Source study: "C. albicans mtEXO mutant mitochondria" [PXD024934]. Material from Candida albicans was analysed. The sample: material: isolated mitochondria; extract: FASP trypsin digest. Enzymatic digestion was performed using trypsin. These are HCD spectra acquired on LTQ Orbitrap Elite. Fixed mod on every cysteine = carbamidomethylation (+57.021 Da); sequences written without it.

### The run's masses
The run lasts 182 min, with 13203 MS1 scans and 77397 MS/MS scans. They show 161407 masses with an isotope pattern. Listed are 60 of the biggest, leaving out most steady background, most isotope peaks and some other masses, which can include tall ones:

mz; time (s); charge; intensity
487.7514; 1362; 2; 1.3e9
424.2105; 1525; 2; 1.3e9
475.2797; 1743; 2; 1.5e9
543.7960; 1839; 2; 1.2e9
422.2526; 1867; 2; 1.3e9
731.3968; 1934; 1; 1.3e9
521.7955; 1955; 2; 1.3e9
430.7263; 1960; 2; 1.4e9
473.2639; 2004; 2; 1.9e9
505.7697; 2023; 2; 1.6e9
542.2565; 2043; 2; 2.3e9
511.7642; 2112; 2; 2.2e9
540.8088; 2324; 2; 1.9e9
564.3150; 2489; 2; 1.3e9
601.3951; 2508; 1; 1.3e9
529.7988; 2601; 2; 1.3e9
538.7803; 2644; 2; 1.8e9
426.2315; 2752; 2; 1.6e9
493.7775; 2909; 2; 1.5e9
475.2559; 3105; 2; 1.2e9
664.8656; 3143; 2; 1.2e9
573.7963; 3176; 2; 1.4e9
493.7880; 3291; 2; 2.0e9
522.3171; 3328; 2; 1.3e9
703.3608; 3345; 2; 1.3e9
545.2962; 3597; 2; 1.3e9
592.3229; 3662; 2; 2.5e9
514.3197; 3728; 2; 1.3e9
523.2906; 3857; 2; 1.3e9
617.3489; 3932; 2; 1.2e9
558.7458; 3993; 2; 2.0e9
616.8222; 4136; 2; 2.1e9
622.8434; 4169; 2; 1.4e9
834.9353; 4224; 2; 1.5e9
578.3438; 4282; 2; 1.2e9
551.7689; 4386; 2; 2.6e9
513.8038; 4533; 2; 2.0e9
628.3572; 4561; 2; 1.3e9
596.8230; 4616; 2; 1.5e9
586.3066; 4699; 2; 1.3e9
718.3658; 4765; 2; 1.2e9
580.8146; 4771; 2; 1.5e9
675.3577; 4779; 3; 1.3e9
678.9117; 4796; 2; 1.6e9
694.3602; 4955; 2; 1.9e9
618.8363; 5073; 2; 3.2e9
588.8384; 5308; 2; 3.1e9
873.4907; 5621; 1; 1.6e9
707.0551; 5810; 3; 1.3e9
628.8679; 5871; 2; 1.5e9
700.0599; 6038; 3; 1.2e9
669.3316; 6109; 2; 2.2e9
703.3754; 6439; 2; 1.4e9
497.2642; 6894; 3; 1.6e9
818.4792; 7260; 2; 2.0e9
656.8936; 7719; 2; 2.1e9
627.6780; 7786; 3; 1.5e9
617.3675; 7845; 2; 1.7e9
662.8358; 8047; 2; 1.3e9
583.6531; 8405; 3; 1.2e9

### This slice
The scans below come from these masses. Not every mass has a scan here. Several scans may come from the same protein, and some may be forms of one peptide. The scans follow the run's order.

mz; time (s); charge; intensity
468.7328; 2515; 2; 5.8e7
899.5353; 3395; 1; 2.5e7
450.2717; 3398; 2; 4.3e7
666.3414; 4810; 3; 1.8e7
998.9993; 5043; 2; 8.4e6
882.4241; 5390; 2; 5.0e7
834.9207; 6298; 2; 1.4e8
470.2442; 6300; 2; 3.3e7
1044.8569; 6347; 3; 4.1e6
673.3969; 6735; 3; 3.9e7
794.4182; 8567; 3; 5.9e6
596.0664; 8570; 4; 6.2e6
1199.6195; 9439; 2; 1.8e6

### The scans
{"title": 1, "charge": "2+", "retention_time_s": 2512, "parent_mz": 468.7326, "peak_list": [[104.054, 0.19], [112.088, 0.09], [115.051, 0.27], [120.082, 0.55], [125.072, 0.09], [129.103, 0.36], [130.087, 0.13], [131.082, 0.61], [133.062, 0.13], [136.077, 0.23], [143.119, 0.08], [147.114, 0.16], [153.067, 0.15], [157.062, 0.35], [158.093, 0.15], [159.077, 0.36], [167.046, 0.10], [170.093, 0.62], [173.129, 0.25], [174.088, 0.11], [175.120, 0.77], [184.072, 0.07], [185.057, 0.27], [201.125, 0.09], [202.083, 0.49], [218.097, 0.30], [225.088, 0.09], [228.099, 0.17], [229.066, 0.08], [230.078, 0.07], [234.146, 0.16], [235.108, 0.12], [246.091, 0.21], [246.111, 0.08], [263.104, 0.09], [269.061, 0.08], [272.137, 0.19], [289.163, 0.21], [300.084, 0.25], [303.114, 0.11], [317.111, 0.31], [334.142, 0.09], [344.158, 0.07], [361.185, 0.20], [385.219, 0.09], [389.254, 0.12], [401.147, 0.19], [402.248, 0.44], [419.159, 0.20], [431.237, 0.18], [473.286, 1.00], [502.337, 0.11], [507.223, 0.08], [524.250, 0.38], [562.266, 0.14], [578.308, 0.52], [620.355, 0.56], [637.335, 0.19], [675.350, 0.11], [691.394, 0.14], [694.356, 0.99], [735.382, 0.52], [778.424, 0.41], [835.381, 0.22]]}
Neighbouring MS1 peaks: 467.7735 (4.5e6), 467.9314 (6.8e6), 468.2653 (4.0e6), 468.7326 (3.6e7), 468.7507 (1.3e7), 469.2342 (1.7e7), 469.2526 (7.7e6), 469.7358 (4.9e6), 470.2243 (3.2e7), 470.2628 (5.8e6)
Identified fragments:
y1: 175.120
y2: 289.163
y3: 402.248
y4: 473.286
y5: 620.355
y6: 735.382
b2: 202.083
b3: 317.111
y1-NH3: 158.093
y2-NH3: 272.137
y3-NH3: 385.219
b2-H2O: 184.072
b2-NH3: 185.057
b3-NH3: 300.084
a2: 174.088
internal-DFA: 334.142
Imm-R-NH3: 112.088
Imm-F: 120.082
Rank 1: SNDFALNR, probability 99%
Further peaks fit a co-eluting peptide: SASLFQQR, charge 2, m/z 468.75; its peaks: b2 159.077, b3 246.111, y3 431.237, y4 578.308, y5 691.394, y6 778.424

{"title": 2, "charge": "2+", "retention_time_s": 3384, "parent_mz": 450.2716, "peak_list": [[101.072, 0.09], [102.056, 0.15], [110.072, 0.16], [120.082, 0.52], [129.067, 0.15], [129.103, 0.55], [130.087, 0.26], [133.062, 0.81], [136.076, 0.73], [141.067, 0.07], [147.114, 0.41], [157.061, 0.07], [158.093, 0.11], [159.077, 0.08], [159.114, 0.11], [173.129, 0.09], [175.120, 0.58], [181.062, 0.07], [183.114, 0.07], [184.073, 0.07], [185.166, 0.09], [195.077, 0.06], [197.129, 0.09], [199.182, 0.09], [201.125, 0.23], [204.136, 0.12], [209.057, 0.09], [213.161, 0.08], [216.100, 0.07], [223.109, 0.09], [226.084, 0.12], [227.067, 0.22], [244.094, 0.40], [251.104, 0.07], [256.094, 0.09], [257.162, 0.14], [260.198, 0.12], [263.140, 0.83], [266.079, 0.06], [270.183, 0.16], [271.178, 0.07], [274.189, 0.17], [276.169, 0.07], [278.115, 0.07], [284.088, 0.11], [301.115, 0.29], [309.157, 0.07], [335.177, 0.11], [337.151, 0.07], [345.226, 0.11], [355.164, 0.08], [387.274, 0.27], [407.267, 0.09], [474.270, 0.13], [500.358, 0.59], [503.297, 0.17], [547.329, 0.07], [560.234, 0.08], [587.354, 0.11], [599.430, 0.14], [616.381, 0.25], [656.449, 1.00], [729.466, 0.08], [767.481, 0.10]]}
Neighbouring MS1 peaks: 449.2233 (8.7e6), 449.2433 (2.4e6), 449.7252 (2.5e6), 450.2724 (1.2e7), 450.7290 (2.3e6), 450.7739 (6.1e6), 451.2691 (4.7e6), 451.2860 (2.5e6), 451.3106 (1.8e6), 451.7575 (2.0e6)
Identified fragments:
y1: 175.120
y2: 274.189
y3: 387.274
y4: 500.358
y5: 599.430
y6: 656.449
b2: 244.094
b3: 301.115
y1-NH3: 158.093
y2-NH3: 257.162
y7-NH3: 767.481
b2-H2O: 226.084
b2-NH3: 227.067
b3-NH3: 284.088
a2: 216.100
internal-GVL: 270.183
Imm-Q: 101.072
Rank 1: DQGVLIVR, probability 99%

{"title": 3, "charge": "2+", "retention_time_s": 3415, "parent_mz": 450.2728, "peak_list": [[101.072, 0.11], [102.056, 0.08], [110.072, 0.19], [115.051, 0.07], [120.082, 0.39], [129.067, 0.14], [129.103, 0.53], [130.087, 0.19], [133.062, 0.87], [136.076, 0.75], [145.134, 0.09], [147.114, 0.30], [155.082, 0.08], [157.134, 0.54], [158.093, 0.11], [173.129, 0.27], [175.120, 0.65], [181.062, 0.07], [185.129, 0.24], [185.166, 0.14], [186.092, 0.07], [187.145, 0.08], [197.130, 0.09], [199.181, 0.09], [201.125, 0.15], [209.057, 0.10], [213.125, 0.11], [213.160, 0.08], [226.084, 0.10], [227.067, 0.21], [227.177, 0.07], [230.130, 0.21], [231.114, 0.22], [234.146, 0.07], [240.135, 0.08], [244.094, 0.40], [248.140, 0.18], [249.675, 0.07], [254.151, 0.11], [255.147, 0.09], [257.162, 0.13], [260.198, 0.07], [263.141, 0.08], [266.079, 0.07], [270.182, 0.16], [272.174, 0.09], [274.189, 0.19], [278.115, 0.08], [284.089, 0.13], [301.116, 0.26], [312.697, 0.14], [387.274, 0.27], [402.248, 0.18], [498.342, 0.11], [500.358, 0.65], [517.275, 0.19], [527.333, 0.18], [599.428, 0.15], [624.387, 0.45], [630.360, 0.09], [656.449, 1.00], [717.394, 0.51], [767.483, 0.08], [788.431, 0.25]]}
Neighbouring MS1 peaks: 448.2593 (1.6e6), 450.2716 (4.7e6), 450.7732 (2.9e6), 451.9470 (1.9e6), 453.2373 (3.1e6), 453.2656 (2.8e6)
Same precursor as scan 2. Shared peaks include that scan's b2, b3, y1, y2, y3, y4, y5 and y6.
Identified fragments:
y1: 175.120
y2: 274.189
y3: 387.274
y4: 500.358
y5: 599.428
y6: 656.449
b2: 244.094
b3: 301.116
y1-NH3: 158.093
y2-NH3: 257.162
y7-NH3: 767.483
b2-H2O: 226.084
b2-NH3: 227.067
b3-NH3: 284.089
internal-GVL: 270.182
Imm-Q: 101.072
Rank 1: DQGVLIVR, probability 99%

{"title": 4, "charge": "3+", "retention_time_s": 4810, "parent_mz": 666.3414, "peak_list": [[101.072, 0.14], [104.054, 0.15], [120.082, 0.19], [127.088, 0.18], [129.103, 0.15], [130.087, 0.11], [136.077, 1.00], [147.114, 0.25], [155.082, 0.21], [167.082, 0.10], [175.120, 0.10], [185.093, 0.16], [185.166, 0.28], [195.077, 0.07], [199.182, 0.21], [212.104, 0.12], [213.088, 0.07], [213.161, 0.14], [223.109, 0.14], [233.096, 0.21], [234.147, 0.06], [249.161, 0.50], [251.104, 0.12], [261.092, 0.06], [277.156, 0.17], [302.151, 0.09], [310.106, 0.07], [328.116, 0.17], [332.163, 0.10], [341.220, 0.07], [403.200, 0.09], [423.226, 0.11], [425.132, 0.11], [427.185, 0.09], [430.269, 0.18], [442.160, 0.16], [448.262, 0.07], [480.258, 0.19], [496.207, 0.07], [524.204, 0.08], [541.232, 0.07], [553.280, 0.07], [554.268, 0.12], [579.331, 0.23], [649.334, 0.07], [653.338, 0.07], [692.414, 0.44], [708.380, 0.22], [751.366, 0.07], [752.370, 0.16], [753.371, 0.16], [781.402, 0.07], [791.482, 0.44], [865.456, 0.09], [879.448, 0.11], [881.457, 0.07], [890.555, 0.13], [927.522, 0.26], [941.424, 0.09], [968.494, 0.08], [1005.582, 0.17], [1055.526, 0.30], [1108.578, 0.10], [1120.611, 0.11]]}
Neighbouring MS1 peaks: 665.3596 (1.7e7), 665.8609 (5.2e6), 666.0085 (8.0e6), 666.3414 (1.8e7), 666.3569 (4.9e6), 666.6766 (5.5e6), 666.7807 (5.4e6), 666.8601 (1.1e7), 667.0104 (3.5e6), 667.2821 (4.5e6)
Identified fragments:
y1: 147.114
y4: 448.262
y6: 708.380
y8: 879.448
b2: 213.161
b3: 341.220
y1-H2O: 129.103
y1-NH3: 130.087
y7-NH3++: 403.200
a2: 185.166
Imm-Q: 101.072
Imm-M: 104.054
Imm-Y: 136.077
Rank 1: LVQASYVNNQGNPYGMIK picked at isotope +1, probability 90%

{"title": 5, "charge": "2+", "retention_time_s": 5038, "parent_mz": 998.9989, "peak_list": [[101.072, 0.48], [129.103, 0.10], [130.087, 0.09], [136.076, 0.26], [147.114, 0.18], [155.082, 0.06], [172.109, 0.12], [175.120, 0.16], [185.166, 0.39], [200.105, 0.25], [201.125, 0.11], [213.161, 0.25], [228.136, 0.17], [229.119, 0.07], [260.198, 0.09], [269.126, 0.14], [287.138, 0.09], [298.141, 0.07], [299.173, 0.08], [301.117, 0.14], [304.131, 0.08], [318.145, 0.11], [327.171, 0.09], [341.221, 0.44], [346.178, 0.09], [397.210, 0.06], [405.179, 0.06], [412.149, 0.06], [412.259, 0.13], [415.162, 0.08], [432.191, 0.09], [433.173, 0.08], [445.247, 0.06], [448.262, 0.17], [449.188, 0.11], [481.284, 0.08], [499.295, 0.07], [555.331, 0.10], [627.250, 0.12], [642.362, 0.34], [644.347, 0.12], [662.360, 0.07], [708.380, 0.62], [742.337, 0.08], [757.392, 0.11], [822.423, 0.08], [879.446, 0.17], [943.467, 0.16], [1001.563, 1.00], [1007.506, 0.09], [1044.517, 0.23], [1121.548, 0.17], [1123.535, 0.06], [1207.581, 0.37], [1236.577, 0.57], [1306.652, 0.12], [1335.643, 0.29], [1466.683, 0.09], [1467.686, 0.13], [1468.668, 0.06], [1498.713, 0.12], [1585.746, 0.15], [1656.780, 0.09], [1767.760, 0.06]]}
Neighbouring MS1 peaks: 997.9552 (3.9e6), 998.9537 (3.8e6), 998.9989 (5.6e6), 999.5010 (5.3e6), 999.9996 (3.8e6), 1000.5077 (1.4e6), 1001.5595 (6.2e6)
Identified fragments:
y1: 147.114
y2: 260.198
y4: 448.262
y6: 708.380
y7: 822.423
y8: 879.446
y9: 1007.506
y10: 1121.548
y11: 1236.577
y12: 1335.643
y13: 1498.713
y14: 1585.746
y15: 1656.780
b2: 213.161
b3: 341.221
b4: 412.259
b5: 499.295
b6: 662.360
y1-H2O: 129.103
y1-NH3: 130.087
b5-H2O: 481.284
b6-H2O: 644.347
a2: 185.166
internal-QA-CO: 172.109
internal-QA: 200.105
internal-VQ: 228.136
internal-GNP: 269.126
internal-QAS: 287.138
internal-VQA: 299.173
internal-PYG: 318.145
internal-N(deam)NQG: 415.162
internal-GNPY: 432.191
internal-PYGM: 449.188
Imm-Q: 101.072
Imm-Y: 136.076
Rank 1: LVQASYVN(deam)NQGNPYGMIK, probability 98%

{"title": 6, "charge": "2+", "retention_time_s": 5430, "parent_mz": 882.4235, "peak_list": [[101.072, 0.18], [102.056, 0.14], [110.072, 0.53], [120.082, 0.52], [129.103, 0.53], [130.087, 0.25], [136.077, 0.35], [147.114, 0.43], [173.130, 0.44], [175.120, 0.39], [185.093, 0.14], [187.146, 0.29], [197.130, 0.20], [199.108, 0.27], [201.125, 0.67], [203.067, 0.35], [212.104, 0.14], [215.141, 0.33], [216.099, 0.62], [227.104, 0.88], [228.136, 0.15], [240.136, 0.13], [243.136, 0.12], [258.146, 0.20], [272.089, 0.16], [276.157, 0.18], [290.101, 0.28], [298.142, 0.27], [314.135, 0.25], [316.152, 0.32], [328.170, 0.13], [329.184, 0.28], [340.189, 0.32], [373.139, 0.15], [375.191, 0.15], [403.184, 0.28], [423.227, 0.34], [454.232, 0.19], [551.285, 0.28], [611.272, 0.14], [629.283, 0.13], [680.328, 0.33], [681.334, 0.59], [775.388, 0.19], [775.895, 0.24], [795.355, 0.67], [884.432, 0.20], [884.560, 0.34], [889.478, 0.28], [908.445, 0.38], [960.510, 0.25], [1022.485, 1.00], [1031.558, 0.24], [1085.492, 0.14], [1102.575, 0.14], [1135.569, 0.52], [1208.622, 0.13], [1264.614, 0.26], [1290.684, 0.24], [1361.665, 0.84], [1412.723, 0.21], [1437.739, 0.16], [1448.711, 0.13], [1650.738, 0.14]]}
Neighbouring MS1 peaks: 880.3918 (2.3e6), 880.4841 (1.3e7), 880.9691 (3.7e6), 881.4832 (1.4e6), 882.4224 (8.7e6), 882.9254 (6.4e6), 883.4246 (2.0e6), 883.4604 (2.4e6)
Identified fragments:
y1: 147.114
y2: 276.157
y3: 423.227
y4: 551.285
y5: 680.328
y6: 795.355
y7: 908.445
y8: 1022.485
y9: 1135.569
y10: 1264.614
y11: 1361.665
y11++: 681.334
y12: 1448.711
b2: 201.125
b3: 316.152
b4: 403.184
b6: 629.283
y1-H2O: 129.103
y1-NH3: 130.087
y2-H2O: 258.146
b3-H2O: 298.142
b6-H2O: 611.272
a2: 173.130
a4: 375.191
internal-SP: 185.093
internal-PE-CO: 199.108
internal-SD: 203.067
internal-EI-CO: 215.141
internal-PE: 227.104
internal-IN: 228.136
internal-EI: 243.136
internal-SDS-H2O: 272.089
internal-SDS: 290.101
internal-SPE: 314.135
internal-PEI: 340.189
internal-DEQ: 373.139
internal-PEIN: 454.232
Imm-Q: 101.072
Imm-E: 102.056
Imm-F: 120.082
Rank 1: ISDSPEINIDEQFEK, probability 99%

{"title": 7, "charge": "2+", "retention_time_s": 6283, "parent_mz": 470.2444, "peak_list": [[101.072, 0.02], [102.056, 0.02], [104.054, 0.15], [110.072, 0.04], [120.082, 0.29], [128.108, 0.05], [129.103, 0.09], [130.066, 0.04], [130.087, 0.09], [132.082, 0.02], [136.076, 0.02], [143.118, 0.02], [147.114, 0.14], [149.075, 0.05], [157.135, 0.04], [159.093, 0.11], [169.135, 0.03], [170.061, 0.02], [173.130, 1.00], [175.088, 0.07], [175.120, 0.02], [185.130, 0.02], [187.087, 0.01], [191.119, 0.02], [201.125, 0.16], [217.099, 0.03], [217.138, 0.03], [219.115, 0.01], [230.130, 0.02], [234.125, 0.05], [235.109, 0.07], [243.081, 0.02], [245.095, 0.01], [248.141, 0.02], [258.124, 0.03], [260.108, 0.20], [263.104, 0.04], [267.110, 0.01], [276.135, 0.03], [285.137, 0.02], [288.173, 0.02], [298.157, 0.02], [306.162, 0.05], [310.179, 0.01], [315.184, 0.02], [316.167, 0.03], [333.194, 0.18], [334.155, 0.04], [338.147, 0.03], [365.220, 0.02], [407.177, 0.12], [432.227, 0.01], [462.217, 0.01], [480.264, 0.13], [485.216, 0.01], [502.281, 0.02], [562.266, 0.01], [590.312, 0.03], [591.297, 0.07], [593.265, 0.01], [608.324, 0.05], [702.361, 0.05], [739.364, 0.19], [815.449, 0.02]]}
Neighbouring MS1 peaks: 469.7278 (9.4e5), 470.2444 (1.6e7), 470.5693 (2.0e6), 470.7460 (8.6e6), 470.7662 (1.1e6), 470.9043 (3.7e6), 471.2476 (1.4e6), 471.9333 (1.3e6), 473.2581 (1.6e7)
Identified fragments:
y1: 147.114
y2: 333.194
y3: 480.264
y4: 608.324
y5: 739.364
b2: 201.125
y1-H2O: 129.103
y1-NH3: 130.087
y2-H2O: 315.184
y2-NH3: 316.167
y4-H2O: 590.312
y4-NH3: 591.297
a2: 173.130
internal-QF-CO: 248.141
internal-MQ: 260.108
internal-QF: 276.135
internal-FW-CO: 306.162
internal-FW: 334.155
internal-MQF: 407.177
internal-QFW: 462.217
Imm-Q: 101.072
Imm-M: 104.054
Imm-F: 120.082
Imm-W: 159.093
Rank 1: SLMQFWK, probability 99%
Further peaks fit a co-eluting peptide: NFDFAIAEHFAK, charge 3, m/z 470.57; its peaks: y3 365.220, y4 502.281, y6 702.361, y7 815.449

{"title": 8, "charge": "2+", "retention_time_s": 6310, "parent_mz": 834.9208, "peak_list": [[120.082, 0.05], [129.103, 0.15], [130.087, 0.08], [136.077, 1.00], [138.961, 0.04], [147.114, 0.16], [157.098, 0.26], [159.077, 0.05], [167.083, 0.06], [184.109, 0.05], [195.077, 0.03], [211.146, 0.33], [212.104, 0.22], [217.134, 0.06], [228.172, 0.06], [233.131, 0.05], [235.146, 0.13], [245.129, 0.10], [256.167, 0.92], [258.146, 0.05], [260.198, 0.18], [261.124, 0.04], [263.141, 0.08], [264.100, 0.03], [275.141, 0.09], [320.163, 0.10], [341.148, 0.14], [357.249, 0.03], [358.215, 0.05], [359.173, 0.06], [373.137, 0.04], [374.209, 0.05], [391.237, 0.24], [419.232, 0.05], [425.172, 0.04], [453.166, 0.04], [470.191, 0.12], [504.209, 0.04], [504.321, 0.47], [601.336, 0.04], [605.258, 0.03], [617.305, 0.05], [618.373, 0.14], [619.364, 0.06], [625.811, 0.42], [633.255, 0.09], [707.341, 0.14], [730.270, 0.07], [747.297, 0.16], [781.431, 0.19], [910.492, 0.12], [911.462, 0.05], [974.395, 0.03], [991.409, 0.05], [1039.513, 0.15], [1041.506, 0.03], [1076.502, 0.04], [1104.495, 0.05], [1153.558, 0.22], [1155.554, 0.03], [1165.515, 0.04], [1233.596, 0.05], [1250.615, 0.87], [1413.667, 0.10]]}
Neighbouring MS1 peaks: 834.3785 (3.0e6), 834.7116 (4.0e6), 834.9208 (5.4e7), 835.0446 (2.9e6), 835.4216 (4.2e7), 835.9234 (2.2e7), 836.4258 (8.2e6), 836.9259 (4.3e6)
Identified fragments:
y1: 147.114
y2: 260.198
y4: 504.321
y6: 781.431
y8: 1039.513
y9: 1153.558
y10: 1250.615
y10++: 625.811
y11: 1413.667
y11++: 707.341
b2: 157.098
b3: 256.167
b4: 419.232
b10: 1165.515
y1-NH3: 130.087
y5-NH3: 601.336
y10-NH3: 1233.596
a2: 129.103
a3: 228.172
a4: 391.237
internal-PN-CO: 184.109
internal-PN: 212.104
internal-PF-CO: 217.134
internal-YP-CO: 233.131
internal-VY-CO: 235.146
internal-PF: 245.129
internal-YP: 261.124
internal-VY: 263.141
internal-GVY: 320.163
internal-PNE: 341.148
internal-PFL: 358.215
internal-NPF: 359.173
internal-NEE: 373.137
internal-PNEE: 470.191
internal-YPNE: 504.209
internal-PNEEY: 633.255
internal-PNEEYN: 747.297
Imm-F: 120.082
Imm-Y: 136.077
Rank 1: VGVYPNEEYNPFLK, probability 99%

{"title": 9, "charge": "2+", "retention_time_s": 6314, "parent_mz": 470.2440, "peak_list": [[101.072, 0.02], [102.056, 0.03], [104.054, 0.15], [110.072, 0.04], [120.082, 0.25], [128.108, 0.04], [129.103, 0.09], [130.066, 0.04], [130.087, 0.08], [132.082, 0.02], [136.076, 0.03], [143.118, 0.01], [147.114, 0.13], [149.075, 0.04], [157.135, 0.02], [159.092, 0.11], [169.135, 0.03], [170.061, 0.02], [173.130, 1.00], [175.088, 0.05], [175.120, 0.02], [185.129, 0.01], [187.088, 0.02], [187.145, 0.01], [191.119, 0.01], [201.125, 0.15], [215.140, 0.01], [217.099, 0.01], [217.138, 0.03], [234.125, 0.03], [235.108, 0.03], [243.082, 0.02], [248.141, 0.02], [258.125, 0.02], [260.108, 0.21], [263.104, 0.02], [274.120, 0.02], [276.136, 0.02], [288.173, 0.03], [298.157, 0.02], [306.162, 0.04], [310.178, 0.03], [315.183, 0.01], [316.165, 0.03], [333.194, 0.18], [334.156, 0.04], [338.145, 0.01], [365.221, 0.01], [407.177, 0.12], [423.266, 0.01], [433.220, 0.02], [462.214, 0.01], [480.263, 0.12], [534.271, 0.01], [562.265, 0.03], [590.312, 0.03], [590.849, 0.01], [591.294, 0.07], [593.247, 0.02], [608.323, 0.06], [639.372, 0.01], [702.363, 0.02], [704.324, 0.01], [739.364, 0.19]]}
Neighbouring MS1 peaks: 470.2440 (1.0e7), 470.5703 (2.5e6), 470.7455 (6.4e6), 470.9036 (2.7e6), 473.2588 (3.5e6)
Same precursor as scan 7. The peaks in common include scan 7's b2, y1, y2, y3, y4 and y5.
Identified fragments:
y1: 147.114
y2: 333.194
y3: 480.263
y4: 608.323
y5: 739.364
b2: 201.125
y1-H2O: 129.103
y1-NH3: 130.087
y2-H2O: 315.183
y2-NH3: 316.165
y4-H2O: 590.312
y4-NH3: 591.294
a2: 173.130
internal-QF-CO: 248.141
internal-MQ: 260.108
internal-QF: 276.136
internal-FW-CO: 306.162
internal-FW: 334.156
internal-MQF: 407.177
internal-QFW: 462.214
Imm-Q: 101.072
Imm-M: 104.054
Imm-F: 120.082
Imm-W: 159.092
Rank 1: SLMQFWK, probability 99%

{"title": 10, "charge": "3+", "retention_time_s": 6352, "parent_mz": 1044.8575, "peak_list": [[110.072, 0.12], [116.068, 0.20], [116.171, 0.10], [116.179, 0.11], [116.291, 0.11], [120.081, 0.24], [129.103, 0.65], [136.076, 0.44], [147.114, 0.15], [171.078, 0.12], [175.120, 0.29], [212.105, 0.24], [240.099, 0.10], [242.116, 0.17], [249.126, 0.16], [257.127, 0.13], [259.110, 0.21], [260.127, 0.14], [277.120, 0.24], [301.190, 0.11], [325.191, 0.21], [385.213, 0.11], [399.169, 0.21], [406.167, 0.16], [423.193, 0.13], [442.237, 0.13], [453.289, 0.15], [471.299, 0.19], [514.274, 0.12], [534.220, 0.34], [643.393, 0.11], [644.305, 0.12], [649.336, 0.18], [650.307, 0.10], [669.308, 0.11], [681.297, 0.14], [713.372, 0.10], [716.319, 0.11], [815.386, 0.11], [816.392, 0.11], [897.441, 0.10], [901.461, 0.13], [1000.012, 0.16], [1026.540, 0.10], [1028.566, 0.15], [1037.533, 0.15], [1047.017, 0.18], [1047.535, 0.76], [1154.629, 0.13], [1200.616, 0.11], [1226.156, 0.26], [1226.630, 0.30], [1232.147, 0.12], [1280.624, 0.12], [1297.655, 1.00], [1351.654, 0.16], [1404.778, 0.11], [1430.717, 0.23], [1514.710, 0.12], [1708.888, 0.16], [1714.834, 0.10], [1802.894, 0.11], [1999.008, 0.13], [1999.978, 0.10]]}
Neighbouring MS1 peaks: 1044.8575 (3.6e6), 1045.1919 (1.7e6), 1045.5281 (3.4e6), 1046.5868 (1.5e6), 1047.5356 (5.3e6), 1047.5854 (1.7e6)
Identified fragments: -
Rank 1: unknown

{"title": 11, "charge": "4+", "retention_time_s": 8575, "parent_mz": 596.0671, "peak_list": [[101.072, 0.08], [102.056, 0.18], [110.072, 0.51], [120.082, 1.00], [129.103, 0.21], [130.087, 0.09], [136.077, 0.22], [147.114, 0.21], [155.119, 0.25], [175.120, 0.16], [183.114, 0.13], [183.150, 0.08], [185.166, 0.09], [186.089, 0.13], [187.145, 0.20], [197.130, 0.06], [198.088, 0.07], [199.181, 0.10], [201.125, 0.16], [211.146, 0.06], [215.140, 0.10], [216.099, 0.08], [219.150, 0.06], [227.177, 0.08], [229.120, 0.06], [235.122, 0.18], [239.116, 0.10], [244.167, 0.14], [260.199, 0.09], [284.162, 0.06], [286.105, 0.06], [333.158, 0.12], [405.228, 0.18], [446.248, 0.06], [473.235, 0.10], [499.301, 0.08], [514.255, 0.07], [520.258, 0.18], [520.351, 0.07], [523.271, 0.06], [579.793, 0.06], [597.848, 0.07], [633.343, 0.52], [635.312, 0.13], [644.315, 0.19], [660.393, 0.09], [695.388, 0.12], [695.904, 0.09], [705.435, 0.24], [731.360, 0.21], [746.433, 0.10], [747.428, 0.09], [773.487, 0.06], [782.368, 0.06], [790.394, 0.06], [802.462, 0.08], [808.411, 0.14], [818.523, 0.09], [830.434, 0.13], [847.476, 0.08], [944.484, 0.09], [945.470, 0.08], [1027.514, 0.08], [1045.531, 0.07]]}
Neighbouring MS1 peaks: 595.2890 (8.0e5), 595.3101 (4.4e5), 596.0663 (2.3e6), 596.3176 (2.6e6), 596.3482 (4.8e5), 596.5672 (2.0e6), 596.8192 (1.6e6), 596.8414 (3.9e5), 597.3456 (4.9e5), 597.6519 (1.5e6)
Identified fragments:
y1: 147.114
y2: 260.199
y3++: 187.145
y4: 520.351
y6: 705.435
y7: 818.523
b2: 235.122
b7: 808.411
b8: 945.470
b8++: 473.235
b10++: 579.793
b11++: 644.315
b13++: 782.368
y1-H2O: 129.103
y1-NH3: 130.087
b7-H2O: 790.394
b11-H2O++: 635.312
internal-GQF: 333.158
Imm-Q: 101.072
Imm-E: 102.056
Imm-H: 110.072
Imm-F: 120.082
Rank 1: HPDFTPIHVNEFEIGQFLLK, probability 99%

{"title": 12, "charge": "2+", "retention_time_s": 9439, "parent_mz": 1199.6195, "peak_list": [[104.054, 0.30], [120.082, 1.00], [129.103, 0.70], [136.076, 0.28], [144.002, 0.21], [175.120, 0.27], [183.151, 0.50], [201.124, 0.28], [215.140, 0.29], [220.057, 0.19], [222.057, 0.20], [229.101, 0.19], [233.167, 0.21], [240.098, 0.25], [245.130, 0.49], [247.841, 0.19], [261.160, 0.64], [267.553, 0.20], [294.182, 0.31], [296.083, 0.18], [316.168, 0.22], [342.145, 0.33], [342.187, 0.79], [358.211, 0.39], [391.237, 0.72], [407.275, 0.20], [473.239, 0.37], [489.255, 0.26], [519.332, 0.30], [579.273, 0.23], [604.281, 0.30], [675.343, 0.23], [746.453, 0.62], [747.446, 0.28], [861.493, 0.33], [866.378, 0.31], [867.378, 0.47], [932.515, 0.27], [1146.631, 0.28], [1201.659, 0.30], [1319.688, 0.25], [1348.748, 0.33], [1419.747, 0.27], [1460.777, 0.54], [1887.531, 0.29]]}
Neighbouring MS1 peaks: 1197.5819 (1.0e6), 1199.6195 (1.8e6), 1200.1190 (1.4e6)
Identified fragments:
y2: 294.182
y3: 391.237
y4: 519.332
y7: 746.453
y8: 861.493
y9: 932.515
y11: 1146.631
b2: 229.101
b3: 342.187
b4: 489.255
b5: 604.281
b7: 866.378
y1-H2O: 129.103
internal-PIF: 358.211
internal-PIFD: 473.239
Imm-M: 104.054
Imm-F: 120.082
b7 iso1: 867.378
Rank 1: MPIFDFDLANSLTAN(deam)GGIKPFK picked at isotope +1, probability 90%

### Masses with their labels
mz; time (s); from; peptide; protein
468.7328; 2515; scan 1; SNDFALNR; Small ribosomal subunit protein mS29 (A0A1D8PPW1)
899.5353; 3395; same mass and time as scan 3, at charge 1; DQGVLIVR; Small ribosomal subunit protein mS29 (A0A1D8PPW1)
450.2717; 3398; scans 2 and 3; DQGVLIVR; Small ribosomal subunit protein mS29 (A0A1D8PPW1)
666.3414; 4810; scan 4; LVQASYVNNQGNPYGMIK picked at isotope +1; Small ribosomal subunit protein mS29 (A0A1D8PPW1)
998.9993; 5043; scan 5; LVQASYVN(deam)NQGNPYGMIK; Small ribosomal subunit protein mS29 (A0A1D8PPW1)
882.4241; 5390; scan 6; ISDSPEINIDEQFEK; Small ribosomal subunit protein mS29 (A0A1D8PPW1)
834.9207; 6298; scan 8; VGVYPNEEYNPFLK; Small ribosomal subunit protein mS29 (A0A1D8PPW1)
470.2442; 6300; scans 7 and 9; SLMQFWK; Small ribosomal subunit protein mS29 (A0A1D8PPW1)
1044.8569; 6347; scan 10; not assigned; -
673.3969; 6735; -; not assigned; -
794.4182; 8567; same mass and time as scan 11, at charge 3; HPDFTPIHVNEFEIGQFLLK; Small ribosomal subunit protein mS29 (A0A1D8PPW1)
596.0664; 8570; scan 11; HPDFTPIHVNEFEIGQFLLK; Small ribosomal subunit protein mS29 (A0A1D8PPW1)
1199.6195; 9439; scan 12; MPIFDFDLANSLTAN(deam)GGIKPFK picked at isotope +1; Small ribosomal subunit protein mS29 (A0A1D8PPW1)

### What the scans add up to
- Scans 1, 2, 3, 4, 5, 6, 7, 8, 9, 11 and 12: 8 peptides of Small ribosomal subunit protein mS29 (CAALFM_C602370CA, A0A1D8PPW1). These scans cover residues 325-344, 362-369, 374-409, 420-434 and 445-477 of its 483 residues.